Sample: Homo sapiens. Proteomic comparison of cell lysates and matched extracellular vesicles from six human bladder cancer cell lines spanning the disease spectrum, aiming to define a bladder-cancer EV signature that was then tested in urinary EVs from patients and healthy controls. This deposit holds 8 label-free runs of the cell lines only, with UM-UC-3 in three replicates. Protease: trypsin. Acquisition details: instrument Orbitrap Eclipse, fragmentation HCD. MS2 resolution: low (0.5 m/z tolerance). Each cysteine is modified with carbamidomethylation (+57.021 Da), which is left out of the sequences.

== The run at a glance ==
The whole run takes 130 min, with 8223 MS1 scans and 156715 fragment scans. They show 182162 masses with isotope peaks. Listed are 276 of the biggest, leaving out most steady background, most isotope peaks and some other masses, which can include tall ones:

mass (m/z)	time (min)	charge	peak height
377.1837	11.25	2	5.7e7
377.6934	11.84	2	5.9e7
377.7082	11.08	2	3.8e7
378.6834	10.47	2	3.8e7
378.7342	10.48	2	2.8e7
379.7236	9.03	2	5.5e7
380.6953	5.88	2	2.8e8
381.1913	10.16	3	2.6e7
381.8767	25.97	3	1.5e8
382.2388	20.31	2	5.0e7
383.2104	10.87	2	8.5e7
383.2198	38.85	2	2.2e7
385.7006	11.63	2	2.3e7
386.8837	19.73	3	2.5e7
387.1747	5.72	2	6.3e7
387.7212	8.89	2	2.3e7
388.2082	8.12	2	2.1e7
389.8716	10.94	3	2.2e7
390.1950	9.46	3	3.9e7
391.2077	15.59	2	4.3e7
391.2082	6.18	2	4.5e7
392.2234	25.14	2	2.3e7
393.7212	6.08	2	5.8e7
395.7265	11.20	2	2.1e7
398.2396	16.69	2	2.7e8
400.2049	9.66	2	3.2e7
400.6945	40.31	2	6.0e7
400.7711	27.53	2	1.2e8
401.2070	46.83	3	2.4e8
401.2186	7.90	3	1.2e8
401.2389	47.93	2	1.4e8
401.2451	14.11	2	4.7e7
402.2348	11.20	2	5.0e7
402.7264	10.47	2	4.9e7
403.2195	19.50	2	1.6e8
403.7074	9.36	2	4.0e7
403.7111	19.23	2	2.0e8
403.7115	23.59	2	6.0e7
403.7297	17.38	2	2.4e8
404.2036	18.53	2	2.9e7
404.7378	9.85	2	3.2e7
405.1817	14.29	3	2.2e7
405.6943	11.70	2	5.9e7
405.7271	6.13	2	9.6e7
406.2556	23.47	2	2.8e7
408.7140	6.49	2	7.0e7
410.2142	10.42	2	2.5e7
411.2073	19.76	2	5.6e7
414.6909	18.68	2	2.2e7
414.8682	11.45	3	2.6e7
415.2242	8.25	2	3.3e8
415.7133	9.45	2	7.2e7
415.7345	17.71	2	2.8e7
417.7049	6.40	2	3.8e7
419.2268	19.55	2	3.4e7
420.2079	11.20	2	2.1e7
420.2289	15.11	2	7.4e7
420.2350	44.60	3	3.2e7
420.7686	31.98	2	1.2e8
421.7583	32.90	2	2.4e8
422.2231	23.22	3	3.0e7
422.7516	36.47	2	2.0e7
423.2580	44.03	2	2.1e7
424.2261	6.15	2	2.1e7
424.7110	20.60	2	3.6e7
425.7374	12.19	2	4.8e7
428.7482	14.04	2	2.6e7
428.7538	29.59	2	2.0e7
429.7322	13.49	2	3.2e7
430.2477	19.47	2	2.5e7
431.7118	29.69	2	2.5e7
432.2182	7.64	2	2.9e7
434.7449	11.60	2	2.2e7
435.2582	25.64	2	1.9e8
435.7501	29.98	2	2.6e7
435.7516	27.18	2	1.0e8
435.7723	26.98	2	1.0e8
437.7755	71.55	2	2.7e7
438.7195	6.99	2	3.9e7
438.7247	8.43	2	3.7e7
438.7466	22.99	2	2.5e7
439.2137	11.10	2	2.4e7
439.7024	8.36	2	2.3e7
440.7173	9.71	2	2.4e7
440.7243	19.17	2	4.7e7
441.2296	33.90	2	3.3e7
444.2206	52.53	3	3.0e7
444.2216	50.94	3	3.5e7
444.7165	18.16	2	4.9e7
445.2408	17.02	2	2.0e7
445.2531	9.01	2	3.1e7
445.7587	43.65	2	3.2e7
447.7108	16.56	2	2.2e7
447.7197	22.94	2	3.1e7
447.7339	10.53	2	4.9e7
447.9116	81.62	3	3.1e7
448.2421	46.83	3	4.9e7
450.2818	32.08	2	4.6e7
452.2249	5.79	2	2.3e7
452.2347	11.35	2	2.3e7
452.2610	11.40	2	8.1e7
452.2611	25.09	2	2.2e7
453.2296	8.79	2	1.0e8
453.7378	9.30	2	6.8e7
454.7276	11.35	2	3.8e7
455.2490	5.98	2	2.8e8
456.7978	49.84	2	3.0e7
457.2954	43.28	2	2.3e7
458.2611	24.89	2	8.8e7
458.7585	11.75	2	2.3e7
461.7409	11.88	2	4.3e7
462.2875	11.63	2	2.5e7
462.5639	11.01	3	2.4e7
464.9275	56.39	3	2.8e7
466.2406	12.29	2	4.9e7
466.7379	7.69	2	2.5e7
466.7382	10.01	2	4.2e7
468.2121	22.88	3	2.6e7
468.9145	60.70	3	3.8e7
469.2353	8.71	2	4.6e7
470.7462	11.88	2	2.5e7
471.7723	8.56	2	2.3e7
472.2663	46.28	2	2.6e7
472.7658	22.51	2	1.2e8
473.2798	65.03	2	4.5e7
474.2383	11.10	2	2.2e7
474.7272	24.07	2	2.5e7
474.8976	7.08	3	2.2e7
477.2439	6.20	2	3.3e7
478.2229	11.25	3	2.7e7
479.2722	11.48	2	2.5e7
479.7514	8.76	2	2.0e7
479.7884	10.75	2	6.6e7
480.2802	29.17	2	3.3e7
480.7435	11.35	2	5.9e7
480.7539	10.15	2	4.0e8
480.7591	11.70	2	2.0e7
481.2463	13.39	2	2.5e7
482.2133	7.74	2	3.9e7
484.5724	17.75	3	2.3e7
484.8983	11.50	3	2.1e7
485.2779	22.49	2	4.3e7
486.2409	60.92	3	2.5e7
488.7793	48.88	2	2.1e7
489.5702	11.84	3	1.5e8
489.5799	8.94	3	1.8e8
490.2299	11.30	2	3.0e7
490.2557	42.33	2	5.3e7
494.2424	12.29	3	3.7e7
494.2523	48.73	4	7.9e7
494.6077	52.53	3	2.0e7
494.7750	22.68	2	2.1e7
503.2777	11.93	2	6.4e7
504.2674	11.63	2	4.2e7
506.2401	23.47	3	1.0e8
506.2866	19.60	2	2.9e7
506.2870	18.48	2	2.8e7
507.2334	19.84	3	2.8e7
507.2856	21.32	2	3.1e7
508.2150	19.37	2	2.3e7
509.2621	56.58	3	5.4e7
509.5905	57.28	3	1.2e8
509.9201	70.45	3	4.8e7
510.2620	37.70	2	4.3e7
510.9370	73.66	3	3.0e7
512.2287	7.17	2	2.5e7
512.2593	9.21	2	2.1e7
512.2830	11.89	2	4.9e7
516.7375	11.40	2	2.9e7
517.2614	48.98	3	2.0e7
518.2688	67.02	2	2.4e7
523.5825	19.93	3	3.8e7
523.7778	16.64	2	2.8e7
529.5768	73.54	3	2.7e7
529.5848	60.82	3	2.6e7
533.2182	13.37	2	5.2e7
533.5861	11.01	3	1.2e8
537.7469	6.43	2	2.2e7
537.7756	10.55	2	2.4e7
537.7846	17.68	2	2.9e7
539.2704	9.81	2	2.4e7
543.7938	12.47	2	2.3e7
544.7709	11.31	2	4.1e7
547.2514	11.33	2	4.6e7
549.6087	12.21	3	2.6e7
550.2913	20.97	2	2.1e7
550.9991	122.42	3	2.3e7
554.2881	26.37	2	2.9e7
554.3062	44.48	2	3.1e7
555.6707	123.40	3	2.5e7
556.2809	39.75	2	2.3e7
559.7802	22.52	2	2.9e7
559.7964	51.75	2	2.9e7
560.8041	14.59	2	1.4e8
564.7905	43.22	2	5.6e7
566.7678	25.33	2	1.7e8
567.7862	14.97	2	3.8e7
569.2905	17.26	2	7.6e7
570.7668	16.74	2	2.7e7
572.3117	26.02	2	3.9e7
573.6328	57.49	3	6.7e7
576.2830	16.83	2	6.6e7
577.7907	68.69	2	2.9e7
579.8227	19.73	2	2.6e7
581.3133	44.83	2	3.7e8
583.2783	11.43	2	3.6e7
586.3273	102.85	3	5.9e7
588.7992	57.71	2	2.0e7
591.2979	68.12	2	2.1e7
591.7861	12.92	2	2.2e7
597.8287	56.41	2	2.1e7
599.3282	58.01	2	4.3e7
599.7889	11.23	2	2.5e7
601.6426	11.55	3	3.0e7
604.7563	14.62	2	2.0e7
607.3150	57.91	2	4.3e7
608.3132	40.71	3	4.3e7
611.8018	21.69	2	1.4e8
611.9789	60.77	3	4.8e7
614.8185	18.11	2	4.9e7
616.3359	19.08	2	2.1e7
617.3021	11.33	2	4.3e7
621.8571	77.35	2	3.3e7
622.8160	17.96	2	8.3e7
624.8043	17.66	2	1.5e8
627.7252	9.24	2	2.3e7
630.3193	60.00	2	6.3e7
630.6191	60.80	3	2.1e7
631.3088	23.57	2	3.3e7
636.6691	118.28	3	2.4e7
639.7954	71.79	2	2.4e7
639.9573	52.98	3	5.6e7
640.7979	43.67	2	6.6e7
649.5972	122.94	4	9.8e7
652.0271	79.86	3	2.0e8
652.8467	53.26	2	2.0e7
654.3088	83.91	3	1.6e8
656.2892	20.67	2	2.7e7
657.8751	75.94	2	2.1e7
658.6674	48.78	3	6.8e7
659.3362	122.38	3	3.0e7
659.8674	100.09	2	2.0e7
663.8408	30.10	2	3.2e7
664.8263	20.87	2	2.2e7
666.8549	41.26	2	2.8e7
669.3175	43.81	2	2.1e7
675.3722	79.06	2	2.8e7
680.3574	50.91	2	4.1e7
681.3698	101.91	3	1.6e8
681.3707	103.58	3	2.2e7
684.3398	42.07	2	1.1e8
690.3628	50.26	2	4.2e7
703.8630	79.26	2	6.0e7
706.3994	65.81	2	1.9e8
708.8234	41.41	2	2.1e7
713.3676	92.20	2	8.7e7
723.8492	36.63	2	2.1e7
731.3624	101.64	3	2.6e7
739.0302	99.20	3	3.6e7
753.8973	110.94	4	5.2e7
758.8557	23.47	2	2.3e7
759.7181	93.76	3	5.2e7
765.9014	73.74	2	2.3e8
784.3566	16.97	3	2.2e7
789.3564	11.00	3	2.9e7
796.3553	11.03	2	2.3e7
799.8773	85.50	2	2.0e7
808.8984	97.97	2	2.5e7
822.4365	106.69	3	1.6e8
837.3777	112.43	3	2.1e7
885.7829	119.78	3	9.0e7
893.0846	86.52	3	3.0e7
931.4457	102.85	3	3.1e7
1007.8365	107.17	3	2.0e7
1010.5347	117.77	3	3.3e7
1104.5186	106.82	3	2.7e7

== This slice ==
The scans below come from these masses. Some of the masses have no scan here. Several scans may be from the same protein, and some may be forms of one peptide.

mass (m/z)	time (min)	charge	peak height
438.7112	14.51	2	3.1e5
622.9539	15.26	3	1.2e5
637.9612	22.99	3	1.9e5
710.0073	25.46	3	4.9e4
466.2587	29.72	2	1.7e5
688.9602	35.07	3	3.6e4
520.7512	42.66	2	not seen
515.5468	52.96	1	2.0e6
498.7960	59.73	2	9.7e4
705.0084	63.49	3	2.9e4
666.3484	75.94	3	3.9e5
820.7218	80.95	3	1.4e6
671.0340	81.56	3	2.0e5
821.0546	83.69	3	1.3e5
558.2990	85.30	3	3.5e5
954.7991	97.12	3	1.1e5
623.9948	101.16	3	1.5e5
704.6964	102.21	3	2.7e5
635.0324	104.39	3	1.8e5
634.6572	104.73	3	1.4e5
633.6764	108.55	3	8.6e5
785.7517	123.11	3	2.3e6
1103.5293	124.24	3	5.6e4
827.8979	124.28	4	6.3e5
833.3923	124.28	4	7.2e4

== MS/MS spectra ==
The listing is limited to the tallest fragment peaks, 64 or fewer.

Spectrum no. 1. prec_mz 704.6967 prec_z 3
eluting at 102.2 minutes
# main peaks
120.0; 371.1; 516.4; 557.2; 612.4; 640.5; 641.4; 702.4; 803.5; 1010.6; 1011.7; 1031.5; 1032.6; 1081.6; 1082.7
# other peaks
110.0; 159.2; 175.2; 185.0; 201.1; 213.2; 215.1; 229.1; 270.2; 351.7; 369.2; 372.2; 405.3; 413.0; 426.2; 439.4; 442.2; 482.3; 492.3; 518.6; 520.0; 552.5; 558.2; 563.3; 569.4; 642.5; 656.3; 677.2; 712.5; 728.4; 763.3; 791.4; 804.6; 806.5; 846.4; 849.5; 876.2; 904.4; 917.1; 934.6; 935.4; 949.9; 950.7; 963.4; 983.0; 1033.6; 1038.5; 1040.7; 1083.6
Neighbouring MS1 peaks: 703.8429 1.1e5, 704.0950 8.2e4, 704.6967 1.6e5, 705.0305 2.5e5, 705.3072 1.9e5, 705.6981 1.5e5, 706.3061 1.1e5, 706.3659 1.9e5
Candidate: RVIISAPSADAPMFVMGVNH
Confidence: confident
Other candidates: none in contention
Labelled peaks: imm. H (110.0), imm. F (120.0), y2 (270.2), b8²⁺ (413.0), y4 (426.2), y9²⁺ (516.4), y5 (557.2), y5 isotope (558.2), b5 (569.4), b6 (640.5), b6 isotope (641.4), y6 (656.3), y7 (803.5), b8-H2O (806.5), y8 (934.6), b10 (1010.6), b10 isotope (1011.7), y9 (1031.5), y9 isotope (1032.6), b11 (1081.6), b11 isotope (1082.7)

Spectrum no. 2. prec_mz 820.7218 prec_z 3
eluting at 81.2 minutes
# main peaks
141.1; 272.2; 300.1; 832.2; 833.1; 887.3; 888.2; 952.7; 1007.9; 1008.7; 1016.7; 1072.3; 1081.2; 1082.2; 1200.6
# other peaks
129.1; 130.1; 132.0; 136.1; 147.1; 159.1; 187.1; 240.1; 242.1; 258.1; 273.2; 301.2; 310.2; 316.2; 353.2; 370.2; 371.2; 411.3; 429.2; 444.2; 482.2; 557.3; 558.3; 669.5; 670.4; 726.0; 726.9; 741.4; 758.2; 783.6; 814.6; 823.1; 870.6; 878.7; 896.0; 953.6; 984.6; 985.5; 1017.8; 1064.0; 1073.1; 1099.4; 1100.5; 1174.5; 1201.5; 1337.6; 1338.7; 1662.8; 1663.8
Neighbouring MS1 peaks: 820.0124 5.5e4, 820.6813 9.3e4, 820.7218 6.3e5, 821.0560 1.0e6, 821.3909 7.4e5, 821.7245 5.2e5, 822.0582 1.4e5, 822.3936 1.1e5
Candidate: IWEQIQPDLHTNDECVATYK
Confidence: confident
Other candidates: none in contention
Labelled peaks: y1-H2O (129.1), imm. Y (136.1), y1 (147.1), imm. W (159.1), a2 (272.2), b2 (300.1), y2 (310.2), y6²⁺ (371.2), y3 (411.3), b3 (429.2), y4 (482.2), b4 (557.3), b4 isotope (558.3), y11²⁺ (669.5), y12²⁺ (726.0), y6 (741.4), y13²⁺ (783.6), prec-H2O³⁺ (814.6), y14²⁺ (832.2), y7 (870.6), y15²⁺ (896.0), y16²⁺ (952.7), y8 (985.5), y17²⁺ or b17-H2O²⁺ (1016.7), y18²⁺ (1081.2), y9 (1099.4), y9 isotope (1100.5), y19²⁺ (1174.5), y10 (1200.6), y10 isotope (1201.5), y11 (1337.6), y11 isotope (1338.7), y14 (1662.8), y14 isotope (1663.8)

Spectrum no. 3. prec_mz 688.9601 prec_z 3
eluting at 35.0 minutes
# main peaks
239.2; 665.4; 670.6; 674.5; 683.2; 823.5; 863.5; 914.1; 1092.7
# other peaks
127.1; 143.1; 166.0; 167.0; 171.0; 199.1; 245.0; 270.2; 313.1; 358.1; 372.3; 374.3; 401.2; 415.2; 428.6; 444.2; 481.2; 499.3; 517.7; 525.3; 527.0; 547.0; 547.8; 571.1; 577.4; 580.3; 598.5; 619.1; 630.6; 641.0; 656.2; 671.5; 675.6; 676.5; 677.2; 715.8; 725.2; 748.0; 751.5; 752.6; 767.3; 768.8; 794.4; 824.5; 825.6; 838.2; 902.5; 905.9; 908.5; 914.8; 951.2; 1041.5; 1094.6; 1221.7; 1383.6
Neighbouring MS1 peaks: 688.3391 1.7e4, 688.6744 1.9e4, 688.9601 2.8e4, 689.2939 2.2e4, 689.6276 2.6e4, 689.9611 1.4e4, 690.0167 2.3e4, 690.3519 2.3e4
Candidate: THTGERPFACDWQGCDK
Confidence: probable
Other candidates: none in contention
Labelled peaks: b4²⁺ (199.1), b2 (239.2), y2-NH3 (245.0), b9²⁺ (499.3), prec-H2O³⁺ (683.2), y14²⁺ (863.5), b15²⁺ (902.5), y7 or b8-H2O (908.5), y15²⁺ (914.1), y11 (1383.6)

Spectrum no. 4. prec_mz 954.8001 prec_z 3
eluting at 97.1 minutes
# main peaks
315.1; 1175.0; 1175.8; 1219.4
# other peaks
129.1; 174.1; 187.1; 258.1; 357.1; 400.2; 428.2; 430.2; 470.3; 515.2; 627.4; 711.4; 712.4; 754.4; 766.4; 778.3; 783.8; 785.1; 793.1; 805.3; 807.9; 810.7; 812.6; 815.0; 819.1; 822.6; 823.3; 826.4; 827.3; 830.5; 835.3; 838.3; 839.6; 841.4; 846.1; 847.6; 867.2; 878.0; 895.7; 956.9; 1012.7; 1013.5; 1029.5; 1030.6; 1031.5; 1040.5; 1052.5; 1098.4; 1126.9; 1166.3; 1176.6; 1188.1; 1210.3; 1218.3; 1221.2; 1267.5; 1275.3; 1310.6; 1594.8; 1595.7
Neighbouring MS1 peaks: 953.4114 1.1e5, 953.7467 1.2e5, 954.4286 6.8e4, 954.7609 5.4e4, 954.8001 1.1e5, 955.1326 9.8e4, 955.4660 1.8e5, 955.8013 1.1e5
Candidate: GEQLSPGGLLCGVGVEGEAVQNGPASHSR
Confidence: probable
Other candidates: none in contention
Labelled peaks: b2 (187.1), b3 (315.1), a4 (400.2), b4 (428.2), b5 (515.2), y7 (711.4), y7 isotope (712.4), y25³⁺ (812.6), y17²⁺ (847.6), y20²⁺ (1012.7), y10 (1052.5), y24²⁺ (1175.0), y25²⁺ (1218.3), y16 (1594.8), y16 isotope (1595.7)

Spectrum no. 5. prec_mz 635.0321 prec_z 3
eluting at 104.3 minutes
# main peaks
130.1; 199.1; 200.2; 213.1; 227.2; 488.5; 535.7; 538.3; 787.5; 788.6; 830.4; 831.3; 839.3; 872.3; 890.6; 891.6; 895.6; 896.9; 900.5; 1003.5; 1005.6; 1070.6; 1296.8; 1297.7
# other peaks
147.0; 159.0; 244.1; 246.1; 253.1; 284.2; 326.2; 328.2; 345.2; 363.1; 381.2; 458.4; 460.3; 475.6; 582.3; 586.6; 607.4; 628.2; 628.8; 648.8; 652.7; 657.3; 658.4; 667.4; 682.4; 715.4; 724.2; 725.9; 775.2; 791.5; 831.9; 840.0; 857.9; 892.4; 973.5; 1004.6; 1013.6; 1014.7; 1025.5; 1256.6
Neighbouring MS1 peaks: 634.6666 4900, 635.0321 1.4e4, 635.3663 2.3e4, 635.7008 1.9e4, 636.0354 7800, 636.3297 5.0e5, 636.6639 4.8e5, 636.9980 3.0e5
Candidate: LLQDHPWLLSQNLVVK
Confidence: confident
Other candidates: none in contention
Labelled peaks: y1-NH3 (130.1), y1 (147.0), imm. W (159.0), a2 (199.1), b2 (227.2), y2 (246.1), y3 (345.2), y4 (458.4), b5 (607.4), y11²⁺ (648.8), y6-H2O (682.4), y13²⁺ (775.2), y7 (787.5), y7 isotope (788.6), y14²⁺ (839.3), y15²⁺ (895.6), y8 (900.5), b8 (1003.5), b8 isotope (1004.6), y9 (1013.6), y9 isotope (1014.7), y11 (1296.8)

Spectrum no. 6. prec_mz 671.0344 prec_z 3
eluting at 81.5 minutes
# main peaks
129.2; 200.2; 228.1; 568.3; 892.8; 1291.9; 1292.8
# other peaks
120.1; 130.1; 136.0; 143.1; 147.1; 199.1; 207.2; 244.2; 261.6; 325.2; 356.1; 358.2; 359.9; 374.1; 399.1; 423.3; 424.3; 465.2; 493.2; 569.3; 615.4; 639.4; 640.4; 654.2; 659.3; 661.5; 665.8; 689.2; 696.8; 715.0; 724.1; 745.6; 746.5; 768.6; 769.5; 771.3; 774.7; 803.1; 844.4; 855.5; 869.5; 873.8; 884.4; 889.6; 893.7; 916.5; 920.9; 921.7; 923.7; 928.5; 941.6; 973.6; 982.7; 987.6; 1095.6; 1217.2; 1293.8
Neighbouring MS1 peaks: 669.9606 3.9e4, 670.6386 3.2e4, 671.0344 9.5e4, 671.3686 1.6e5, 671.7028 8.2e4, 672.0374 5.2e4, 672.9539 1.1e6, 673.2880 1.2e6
Candidate: RDKDTPLDPSMATLILPK
Confidence: probable
Other candidates: none in contention
Labelled peaks: a1 or y1-H2O (129.2), y1 (147.1), y2 (244.2), b13²⁺ (715.0), b14²⁺ (771.3), y8-NH3 (869.5), b16²⁺ (884.4), y17²⁺ (928.5), b8 (941.6), y9 (973.6)

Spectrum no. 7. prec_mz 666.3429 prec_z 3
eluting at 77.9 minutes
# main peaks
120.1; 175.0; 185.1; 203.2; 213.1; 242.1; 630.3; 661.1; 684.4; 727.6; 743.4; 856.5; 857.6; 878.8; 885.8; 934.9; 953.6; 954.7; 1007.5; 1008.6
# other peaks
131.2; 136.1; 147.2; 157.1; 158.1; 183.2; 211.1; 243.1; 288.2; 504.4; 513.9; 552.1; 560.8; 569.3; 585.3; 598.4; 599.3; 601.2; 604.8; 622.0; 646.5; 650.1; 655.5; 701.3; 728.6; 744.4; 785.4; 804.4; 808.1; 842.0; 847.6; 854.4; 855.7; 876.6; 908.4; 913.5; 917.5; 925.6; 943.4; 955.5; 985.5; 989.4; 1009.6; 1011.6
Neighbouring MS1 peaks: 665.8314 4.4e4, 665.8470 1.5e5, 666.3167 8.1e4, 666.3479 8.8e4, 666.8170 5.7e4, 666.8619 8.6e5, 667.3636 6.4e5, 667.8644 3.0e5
Candidate: no peptide assigned

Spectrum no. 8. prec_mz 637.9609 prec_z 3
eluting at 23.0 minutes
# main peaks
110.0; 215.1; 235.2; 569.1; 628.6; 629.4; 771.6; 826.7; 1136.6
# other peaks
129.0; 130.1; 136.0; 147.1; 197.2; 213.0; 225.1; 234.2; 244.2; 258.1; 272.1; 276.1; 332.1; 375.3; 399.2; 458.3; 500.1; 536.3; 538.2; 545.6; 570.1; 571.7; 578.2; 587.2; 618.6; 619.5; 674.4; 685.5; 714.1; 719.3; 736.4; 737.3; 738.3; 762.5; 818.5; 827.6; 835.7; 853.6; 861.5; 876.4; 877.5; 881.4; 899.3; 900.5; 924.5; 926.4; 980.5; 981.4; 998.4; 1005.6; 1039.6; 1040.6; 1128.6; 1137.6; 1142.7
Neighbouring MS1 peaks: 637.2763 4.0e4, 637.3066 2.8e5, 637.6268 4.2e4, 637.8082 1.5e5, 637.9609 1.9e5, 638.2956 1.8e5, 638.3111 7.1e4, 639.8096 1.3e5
Candidate: EIQN(deam)GNLHESDSESVPR
Confidence: probable
Other candidates: EIQNGN(deam)LHESDSESVPR (unlikely)
These differ only in where the modification sits.
Labelled peaks, taking the likeliest candidate: imm. H (110.0), a2 (215.1), b2-H2O (225.1), y2 (272.1), y4 (458.3), y10²⁺ (571.7), y5 (587.2), y11-H2O²⁺ or b11²⁺ (619.5), y11²⁺ (628.6), y6 (674.4), y12²⁺ (685.5), y13²⁺ (714.1), b14-H2O²⁺ or y14-H2O²⁺ (762.5), y14²⁺ or b14²⁺ (771.6), y15²⁺ (835.7), y8 (876.4), y8 isotope (877.5), y9 (1005.6), y10 (1142.7)

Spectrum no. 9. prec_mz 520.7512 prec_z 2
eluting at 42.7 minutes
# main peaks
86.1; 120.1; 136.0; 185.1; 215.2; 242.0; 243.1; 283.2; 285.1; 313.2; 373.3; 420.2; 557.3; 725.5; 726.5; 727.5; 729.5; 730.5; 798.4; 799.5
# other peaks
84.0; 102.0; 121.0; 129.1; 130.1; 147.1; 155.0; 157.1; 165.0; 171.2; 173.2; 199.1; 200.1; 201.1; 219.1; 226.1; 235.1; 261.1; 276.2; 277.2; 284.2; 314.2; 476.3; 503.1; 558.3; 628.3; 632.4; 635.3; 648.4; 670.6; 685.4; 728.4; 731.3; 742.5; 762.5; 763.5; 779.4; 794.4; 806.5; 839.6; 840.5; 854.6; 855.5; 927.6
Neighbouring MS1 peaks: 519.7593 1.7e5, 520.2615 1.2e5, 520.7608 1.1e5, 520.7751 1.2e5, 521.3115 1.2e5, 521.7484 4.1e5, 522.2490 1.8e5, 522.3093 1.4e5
Candidate: LEYDFPEK
Confidence: confident
Other candidates: none in contention
Labelled peaks: imm. F (120.1), y1-H2O (129.1), imm. Y (136.0), y1 (147.1), a2 (215.2), y2 (276.2), y3 (373.3), y5 (635.3), y6 (798.4), y6 isotope (799.5), y7 (927.6)

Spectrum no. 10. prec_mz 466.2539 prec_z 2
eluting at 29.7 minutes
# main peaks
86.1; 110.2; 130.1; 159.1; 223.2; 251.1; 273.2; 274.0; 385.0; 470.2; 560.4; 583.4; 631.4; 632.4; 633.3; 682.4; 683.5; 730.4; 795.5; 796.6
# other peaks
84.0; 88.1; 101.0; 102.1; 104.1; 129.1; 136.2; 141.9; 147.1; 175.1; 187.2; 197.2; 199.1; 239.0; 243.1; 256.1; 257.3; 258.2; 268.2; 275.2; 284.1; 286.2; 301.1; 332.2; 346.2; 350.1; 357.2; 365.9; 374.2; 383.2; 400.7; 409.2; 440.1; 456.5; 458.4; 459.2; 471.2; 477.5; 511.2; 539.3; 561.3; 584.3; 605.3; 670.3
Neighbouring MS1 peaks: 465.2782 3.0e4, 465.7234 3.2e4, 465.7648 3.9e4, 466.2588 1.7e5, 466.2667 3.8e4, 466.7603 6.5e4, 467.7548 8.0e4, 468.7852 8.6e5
Candidate: NWATLAQK
Confidence: confident
Other candidates: none in contention
Labelled peaks: imm. L/I (86.1), y1-H2O (129.1), y1 (147.1), imm. W (159.1), y2-NH3 (258.2), a2 (273.2), b2-NH3 (284.1), b2 (301.1), y3 (346.2), y4 (459.2), y5 (560.4), y5 isotope (561.3), y6 (631.4)

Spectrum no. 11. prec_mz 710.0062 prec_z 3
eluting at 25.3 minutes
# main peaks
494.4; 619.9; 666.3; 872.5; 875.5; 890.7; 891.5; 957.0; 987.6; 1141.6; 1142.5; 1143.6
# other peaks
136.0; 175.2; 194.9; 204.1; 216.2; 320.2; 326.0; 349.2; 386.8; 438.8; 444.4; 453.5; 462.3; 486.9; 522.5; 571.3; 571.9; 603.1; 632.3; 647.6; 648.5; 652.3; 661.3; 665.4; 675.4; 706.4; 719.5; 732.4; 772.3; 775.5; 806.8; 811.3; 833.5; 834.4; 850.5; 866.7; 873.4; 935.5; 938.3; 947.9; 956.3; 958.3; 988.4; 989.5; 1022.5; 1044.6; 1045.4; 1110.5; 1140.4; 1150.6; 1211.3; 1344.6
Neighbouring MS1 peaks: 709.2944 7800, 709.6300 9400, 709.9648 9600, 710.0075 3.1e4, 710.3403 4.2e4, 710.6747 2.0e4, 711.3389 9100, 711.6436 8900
Candidate: SQPNHTPAGPPGPSSNPVSN(deam)GK
Confidence: likely
Other candidates: SQPNHTPAGPPGPSSN(deam)PVSNGK (unlikely)
These differ only in where the modification sits.
Labelled peaks, taking the likeliest candidate: b2 (216.2), b10²⁺ or y10²⁺ (494.4), b12²⁺ or y12²⁺ (571.3), y13²⁺ or b13²⁺ (619.9), b6 (665.4), y16²⁺ (732.4), b8 (833.5), b9-H2O or y9-H2O (872.5), y9 or b9 (890.7), y20²⁺ (957.0), y10 or b10 (987.6), y11 (1044.6), y12 or b12 (1141.6)

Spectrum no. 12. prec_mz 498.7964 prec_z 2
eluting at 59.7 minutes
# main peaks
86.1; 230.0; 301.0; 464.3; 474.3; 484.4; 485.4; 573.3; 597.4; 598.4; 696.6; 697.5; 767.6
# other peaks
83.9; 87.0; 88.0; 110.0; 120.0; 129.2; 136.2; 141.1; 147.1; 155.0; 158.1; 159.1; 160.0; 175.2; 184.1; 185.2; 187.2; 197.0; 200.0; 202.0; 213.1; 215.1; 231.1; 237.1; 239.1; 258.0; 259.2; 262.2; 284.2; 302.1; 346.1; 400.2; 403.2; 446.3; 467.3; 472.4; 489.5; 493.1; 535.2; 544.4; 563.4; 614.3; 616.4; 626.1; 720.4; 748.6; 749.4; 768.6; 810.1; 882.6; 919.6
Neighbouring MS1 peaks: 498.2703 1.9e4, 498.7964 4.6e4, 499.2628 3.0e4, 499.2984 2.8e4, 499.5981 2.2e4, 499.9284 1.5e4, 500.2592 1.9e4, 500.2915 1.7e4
Candidate: NDAVLPLVR
Confidence: confident
Other candidates: none in contention
Labelled peaks: imm. L/I (86.1), y1 (175.2), a2 (202.0), b2-NH3 (213.1), b2 (230.0), b3-NH3 (284.2), b3 (301.0), b4 (400.2), y4 (484.4), y4 isotope (485.4), y5 (597.4), y5 isotope (598.4), y6 (696.6), y7 (767.6), y7 isotope (768.6), y8 (882.6)

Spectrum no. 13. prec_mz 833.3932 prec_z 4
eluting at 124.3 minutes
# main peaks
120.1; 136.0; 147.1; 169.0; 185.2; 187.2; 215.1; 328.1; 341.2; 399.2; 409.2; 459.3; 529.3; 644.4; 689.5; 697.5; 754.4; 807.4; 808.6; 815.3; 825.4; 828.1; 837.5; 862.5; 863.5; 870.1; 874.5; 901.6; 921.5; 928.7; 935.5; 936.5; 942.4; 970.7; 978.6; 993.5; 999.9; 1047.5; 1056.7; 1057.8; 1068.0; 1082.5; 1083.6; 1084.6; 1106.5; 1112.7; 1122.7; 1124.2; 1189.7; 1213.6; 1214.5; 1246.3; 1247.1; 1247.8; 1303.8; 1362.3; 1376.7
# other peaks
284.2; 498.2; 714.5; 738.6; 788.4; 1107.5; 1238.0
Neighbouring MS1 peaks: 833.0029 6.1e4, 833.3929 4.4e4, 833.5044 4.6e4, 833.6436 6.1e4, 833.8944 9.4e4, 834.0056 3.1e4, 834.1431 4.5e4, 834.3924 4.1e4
Candidate: VDIVAINDPFIDLNYMVYMFQYDSTHGK plus a sodium ion in place of a proton (+21.982 Da), site not determined
Confidence: probable
Other candidates: none in contention
Labelled peaks: imm. F (120.1), imm. Y (136.0), y1 (147.1), a2 (187.2), b2 (215.1), b3 (328.1), y3 (341.2), b5 (498.2), y5 (529.3), y6 (644.4), y12²⁺ (738.6), y7 (807.4), y7 isotope (808.6), b8 (862.5), b16²⁺ (928.7), y8 (935.5), y15²⁺ (942.4), y17-H2O²⁺ (1047.5), y17²⁺ (1056.7), y9 (1082.5), y9 isotope (1083.6), b10 (1106.5), b10 isotope (1107.5), b20-H2O²⁺ (1189.7), y10 (1213.6), y21²⁺ (1303.8), y11 (1376.7)

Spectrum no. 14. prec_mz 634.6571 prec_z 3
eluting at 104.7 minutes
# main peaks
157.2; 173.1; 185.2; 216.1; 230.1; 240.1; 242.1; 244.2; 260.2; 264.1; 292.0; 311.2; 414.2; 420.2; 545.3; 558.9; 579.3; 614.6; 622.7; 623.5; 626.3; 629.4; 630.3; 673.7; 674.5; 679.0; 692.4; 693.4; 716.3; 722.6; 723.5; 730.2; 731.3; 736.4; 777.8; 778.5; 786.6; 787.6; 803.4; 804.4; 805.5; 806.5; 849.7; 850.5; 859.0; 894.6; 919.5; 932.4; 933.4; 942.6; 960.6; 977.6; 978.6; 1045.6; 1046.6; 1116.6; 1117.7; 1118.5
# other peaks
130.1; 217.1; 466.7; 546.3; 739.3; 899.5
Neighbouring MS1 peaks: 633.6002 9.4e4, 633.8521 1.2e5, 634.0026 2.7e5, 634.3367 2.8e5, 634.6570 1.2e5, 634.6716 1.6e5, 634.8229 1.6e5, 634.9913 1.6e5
Candidate: N(deam)GGTQSVTLTHLFPLCR
Confidence: confident
Other candidates: none in contention
Labelled peaks: y1-H2O (157.2), b2 (173.1), b3 (230.1), y10³⁺ (420.2), y4 (545.3), y10²⁺ (629.4), y11²⁺ (679.0), y5 (692.4), y12²⁺ (722.6), y13²⁺ (786.6), y6 (805.5), y6 isotope (806.5), y7 (942.6), b10 (960.6)

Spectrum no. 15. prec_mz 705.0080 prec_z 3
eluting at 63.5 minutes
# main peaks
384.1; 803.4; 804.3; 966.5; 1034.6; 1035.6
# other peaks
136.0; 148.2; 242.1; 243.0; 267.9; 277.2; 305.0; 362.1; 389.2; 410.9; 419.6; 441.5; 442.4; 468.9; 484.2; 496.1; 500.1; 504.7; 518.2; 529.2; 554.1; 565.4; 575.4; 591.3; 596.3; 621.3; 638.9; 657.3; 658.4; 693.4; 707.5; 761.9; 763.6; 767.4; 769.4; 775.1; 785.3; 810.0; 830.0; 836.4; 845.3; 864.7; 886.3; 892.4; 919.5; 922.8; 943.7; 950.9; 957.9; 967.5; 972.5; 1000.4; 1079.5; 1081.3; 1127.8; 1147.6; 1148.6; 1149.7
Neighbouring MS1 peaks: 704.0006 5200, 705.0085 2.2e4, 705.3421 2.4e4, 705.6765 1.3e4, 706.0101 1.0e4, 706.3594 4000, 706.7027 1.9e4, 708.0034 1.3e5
Candidate: TPDTNHTPVALYPDSDLEK
Confidence: confident
Other candidates: none in contention
Labelled peaks: imm. Y (136.0), b7²⁺ (384.1), y3 (389.2), b5 (529.2), b11-H2O²⁺ (565.4), y5 (591.3), b14²⁺ (761.9), b7 (767.4), y7-H2O (785.3), y7 (803.4), y7 isotope (804.3), a8 (836.4), b17²⁺ (919.5), y17²⁺ (957.9), y8 (966.5), b10 (1034.6), y9 (1079.5), b11 (1147.6)

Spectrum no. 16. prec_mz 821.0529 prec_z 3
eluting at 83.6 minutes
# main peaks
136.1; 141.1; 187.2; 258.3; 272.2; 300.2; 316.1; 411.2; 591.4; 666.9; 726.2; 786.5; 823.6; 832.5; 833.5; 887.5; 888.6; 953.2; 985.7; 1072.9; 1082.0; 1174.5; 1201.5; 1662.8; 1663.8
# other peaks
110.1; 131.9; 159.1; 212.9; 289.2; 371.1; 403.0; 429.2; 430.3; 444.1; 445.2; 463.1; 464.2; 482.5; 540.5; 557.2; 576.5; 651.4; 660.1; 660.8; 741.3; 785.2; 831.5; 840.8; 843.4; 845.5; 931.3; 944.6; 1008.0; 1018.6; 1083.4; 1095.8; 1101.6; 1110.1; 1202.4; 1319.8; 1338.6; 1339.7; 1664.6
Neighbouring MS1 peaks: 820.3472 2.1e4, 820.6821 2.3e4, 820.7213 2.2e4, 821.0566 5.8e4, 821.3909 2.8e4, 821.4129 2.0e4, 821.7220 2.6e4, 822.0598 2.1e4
Against scan 2, the neutral mass is about 0.99 Da heavier. Recurring here: scan 2's b2, b3, b4, y3, y6, y12²⁺, y14²⁺ and y19²⁺.
Candidate: IWEQIQPDLHTN(deam)DECVATYK
Confidence: confident
Other candidates: none in contention
Labelled peaks: imm. H (110.1), imm. Y (136.1), imm. W (159.1), a2 (272.2), b2 (300.2), y3 (411.2), b3 (429.2), y4-H2O (464.2), b4 (557.2), y11-H2O²⁺ (660.8), y12²⁺ (726.2), y6 (741.3), y14²⁺ (832.5), y15-H2O²⁺ (887.5), y16²⁺ (953.2), y17-H2O²⁺ (1008.0), y18²⁺ (1082.0), y9-NH3 (1083.4), y19²⁺ (1174.5), y10 (1201.5), y10 isotope (1202.4), y11 (1338.6), y11 isotope (1339.7)

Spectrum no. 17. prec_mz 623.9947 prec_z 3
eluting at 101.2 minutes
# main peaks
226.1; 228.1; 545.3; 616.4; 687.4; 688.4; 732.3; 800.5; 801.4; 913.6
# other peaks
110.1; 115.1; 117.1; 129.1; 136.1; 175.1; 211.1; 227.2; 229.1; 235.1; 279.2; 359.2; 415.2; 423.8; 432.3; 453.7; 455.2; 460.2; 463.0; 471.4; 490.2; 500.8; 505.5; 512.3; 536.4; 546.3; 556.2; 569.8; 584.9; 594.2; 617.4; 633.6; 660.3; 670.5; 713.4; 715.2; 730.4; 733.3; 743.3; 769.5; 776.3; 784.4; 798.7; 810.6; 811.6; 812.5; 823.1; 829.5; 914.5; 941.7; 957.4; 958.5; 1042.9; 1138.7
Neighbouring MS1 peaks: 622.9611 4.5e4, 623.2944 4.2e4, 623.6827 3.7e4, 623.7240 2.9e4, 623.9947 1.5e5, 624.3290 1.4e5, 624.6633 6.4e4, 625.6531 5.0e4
Candidate: VQMMQNPQILAALQER
Confidence: confident
Other candidates: none in contention
Labelled peaks: y1 (175.1), b2-NH3 (211.1), b2 (228.1), b3 (359.2), y3-NH3 or b7²⁺ (415.2), y3 (432.3), b4 (490.2), y9-H2O²⁺ (512.3), y4 (545.3), y4 isotope (546.3), y10²⁺ (569.8), y5 (616.4), y5 isotope (617.4), y6 (687.4), y6 isotope (688.4), b6-NH3 (715.2), b6 (732.3), b6 isotope (733.3), b14²⁺ (784.4), y7 (800.5), y7 isotope (801.4), b7 (829.5), y8 (913.6), y8 isotope (914.5), b8 (957.4), b8 isotope (958.5), y10 (1138.7)

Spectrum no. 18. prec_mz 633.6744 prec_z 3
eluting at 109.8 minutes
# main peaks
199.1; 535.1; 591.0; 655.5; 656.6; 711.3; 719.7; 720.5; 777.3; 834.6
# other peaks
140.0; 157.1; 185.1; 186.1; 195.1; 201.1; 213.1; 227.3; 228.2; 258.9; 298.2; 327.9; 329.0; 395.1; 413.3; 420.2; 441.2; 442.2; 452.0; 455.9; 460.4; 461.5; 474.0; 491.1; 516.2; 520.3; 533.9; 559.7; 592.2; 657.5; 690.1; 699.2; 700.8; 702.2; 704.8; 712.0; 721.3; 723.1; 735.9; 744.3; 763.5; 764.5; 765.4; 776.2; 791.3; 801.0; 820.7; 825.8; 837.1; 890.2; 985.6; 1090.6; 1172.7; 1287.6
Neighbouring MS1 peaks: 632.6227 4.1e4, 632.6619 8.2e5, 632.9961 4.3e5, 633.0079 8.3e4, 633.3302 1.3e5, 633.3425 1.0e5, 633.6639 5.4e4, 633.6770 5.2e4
Candidate: AILNDTKLTDINQLPET
Confidence: confident
Other candidates: none in contention
Labelled peaks: a2 (157.1), b2 (185.1), b3 (298.2), y4-H2O (441.2), b11-H2O²⁺ (591.0), y13²⁺ (744.3), b14²⁺ (777.3), b15²⁺ (825.8)

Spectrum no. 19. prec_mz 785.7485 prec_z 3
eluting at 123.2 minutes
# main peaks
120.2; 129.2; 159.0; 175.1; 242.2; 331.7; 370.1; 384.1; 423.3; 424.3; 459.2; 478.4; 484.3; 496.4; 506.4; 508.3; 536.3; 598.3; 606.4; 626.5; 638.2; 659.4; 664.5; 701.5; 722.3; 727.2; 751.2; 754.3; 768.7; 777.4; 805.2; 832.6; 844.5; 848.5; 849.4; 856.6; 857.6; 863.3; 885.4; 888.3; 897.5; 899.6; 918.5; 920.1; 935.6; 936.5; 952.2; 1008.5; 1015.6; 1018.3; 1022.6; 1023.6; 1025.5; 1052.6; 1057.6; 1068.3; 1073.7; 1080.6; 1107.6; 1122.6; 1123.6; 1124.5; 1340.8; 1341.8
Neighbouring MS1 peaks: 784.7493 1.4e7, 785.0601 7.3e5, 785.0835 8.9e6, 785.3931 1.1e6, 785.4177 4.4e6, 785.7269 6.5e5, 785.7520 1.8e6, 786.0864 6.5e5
Candidate: QLASLLFELGCTSSALQIFEK
Confidence: confident
Other candidates: none in contention
Labelled peaks: imm. F (120.2), y1-H2O (129.2), b2 (242.2), y3 (423.3), y4 (536.3), b6 (626.5), y5 (664.5), b14²⁺ (754.3), y6 (777.4), y7 (848.5), y8 (935.6), b9 (1015.6), y9 (1022.6), y9 isotope (1023.6), y19²⁺ (1057.6), y10 (1123.6), y12 (1340.8)

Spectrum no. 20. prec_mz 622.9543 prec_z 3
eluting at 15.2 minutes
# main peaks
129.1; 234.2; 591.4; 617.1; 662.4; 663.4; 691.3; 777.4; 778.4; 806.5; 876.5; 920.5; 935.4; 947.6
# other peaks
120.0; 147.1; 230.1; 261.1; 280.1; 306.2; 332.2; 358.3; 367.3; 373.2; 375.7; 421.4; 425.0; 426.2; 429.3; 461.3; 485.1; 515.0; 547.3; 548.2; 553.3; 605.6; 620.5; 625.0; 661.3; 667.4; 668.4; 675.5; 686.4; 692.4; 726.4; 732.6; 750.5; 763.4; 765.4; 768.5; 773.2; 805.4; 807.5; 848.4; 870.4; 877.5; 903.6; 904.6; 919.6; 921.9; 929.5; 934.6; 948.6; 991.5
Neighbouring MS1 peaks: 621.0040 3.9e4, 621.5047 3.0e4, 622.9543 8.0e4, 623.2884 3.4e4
Candidate: KQEEFDVANN(deam)GSSQANK
Confidence: probable
Other candidates: KQEEFDVANNGSSQ(deam)ANK (unlikely)
These differ only in where the modification sits.
Labelled peaks, taking the likeliest candidate: imm. F (120.0), b2²⁺ or y1-H2O (129.1), y1 (147.1), y2 (261.1), y3 (332.2), a3 (358.3), y5 (547.3), prec-H2O³⁺ (617.1), b5 (662.4), y7 (691.3), y7 isotope (692.4), b14²⁺ (768.5), b6 (777.4), b6 isotope (778.4), y8 (806.5), y8 isotope (807.5), b7 (876.5), b7 isotope (877.5), y9 (920.5), b8-H2O (929.5), b8 (947.6), b8 isotope (948.6), y10 (991.5)

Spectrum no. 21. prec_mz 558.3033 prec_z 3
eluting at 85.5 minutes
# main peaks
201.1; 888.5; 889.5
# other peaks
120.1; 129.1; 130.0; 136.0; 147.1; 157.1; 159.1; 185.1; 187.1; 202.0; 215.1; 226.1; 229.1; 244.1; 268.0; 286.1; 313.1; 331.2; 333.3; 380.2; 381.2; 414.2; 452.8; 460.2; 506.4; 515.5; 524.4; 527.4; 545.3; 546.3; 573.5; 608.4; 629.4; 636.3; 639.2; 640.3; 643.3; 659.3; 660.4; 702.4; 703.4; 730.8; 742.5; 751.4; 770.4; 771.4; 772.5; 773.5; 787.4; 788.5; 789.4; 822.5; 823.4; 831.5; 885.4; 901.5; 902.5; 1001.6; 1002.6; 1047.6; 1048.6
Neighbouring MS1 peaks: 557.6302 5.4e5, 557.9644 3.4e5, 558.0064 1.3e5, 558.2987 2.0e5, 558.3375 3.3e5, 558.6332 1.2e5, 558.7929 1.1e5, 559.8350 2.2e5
Candidate: AITIAGVPQSVTECVK
Confidence: probable
Other candidates: none in contention
Labelled peaks: y1-H2O (129.1), y1 (147.1), a2 (157.1), b2 (185.1), y2-NH3 (229.1), b3 (286.1), b4-H2O (381.2), y9²⁺ (524.4), b6 (527.4), b7-H2O (608.4), y5 (636.3), y7 (822.5), y7 isotope (823.4), y9 (1047.6)

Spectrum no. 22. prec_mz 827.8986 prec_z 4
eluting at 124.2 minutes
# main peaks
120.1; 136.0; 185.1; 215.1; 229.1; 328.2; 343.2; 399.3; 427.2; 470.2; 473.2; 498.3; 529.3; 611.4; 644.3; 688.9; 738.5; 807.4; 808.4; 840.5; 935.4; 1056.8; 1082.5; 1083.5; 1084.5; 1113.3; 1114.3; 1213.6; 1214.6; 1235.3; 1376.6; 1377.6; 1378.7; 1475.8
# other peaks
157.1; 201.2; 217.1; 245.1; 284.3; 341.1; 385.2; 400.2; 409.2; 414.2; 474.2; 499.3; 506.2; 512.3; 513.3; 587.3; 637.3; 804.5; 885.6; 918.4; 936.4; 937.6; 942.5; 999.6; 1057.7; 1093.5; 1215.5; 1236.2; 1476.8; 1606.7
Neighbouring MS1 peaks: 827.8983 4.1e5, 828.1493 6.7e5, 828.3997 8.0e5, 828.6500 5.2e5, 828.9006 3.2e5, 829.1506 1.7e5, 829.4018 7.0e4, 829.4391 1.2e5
Relative to scan 13, this peptide measures about 21.98 Da lighter. Shared peaks include scan 13's y7, y8, y9, y10, y11, y12²⁺, y15²⁺ and y17²⁺. Shifted by that mass: that scan's b8 to 840.5.
Candidate: VDIVAINDPFIDLNYMVYMFQYDSTHGK
Confidence: confident
Other candidates: none in contention
Labelled peaks: imm. F (120.1), imm. Y (136.0), b2 (215.1), b3 (328.2), y3 (341.1), a4 (399.3), b4-H2O (409.2), b4 (427.2), b5 (498.3), b5 isotope (499.3), y5-NH3 (512.3), y5 (529.3), b6 (611.4), y6 (644.3), y11²⁺ (688.9), y12²⁺ (738.5), y7 (807.4), y7 isotope (808.4), b8 (840.5), y14²⁺ (885.6), y8-NH3 (918.4), y8 (935.4), y8 isotope (936.4), y15²⁺ (942.5), y17²⁺ (1056.8), y9 (1082.5), y9 isotope (1083.5), y18²⁺ (1113.3), y10 (1213.6), y10 isotope (1214.6), y20²⁺ (1235.3), y11 (1376.6), y11 isotope (1377.6), y12 (1475.8), y12 isotope (1476.8), y13 (1606.7)

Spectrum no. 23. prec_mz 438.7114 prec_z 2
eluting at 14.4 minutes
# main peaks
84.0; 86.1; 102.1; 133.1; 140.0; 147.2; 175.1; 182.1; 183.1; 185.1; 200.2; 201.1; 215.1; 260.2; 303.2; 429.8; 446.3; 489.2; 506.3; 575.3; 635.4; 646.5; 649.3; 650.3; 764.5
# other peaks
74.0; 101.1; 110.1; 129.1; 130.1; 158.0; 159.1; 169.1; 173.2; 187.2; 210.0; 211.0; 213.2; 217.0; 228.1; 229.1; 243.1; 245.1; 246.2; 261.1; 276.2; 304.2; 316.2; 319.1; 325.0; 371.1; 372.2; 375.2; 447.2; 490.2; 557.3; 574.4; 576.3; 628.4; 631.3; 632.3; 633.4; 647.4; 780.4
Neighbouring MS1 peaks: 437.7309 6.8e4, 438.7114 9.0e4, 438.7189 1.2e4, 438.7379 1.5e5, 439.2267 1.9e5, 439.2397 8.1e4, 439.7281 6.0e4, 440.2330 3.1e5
Candidate: QVCWGAR
Confidence: probable
Other candidates: none in contention
Labelled peaks: a1 (101.1), imm. W (159.1), y1 (175.1), a2 (200.2), b2-H2O (210.0), b2-NH3 (211.0), b2 (228.1), y4²⁺ (245.1), y2 (246.2), y3 (303.2), b3-NH3 (371.1), prec-H2O²⁺ (429.8), y4 (489.2), y4 isotope (490.2), b4-NH3 (557.3), b4 (574.4), b5 (631.3), y5 (649.3), y5 isotope (650.3)

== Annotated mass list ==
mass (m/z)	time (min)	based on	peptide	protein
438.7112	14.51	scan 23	QVCWGAR	COA6
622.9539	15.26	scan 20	KQEEFDVANN(deam)GSSQANK (site uncertain)	TPP2
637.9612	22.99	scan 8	EIQN(deam)GNLHESDSESVPR (site uncertain)	KTN1
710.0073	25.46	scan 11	SQPNHTPAGPPGPSSNPVSN(deam)GK (uncertain)	NABP2, if the peptide is right
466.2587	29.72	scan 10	NWATLAQK	NFKB1
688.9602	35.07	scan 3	THTGERPFACDWQGCDK	KLF16
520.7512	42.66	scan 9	LEYDFPEK	PDPK1 (or a close relative)
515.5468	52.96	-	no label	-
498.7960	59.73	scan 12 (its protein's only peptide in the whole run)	NDAVLPLVR	RASA2 (rests on one peptide)
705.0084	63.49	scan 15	TPDTNHTPVALYPDSDLEK	NFKBIB
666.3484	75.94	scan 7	no label	-
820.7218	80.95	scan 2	IWEQIQPDLHTNDECVATYK	AIMP1
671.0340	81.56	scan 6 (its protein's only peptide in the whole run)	RDKDTPLDPSMATLILPK	AGBL2 (rests on one peptide)
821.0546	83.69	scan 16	IWEQIQPDLHTN(deam)DECVATYK	AIMP1
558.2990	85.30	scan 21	AITIAGVPQSVTECVK	-
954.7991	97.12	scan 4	GEQLSPGGLLCGVGVEGEAVQNGPASHSR	RFTN1
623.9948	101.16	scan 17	VQMMQNPQILAALQER	NAP1L1
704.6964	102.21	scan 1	RVIISAPSADAPMFVMGVNH	GAPDH
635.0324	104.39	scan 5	LLQDHPWLLSQNLVVK	ACLY
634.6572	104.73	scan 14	N(deam)GGTQSVTLTHLFPLCR	MOV10
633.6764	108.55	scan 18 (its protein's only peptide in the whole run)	AILNDTKLTDINQLPET	RABEP1 (rests on one peptide)
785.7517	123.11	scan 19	QLASLLFELGCTSSALQIFEK	TTC27
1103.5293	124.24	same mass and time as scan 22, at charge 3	VDIVAINDPFIDLNYMVYMFQYDSTHGK	GAPDH
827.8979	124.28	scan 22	VDIVAINDPFIDLNYMVYMFQYDSTHGK	GAPDH
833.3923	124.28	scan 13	VDIVAINDPFIDLNYMVYMFQYDSTHGK with a sodium ion in place of a proton (+21.982 Da) (unlocalised)	GAPDH

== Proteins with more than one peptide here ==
- Scans 1, 13 and 22: 2 peptides of Glyceraldehyde-3-phosphate dehydrogenase (GAPDH, P04406). These scans cover residues 28-55 and 118-137 of its 335 residues.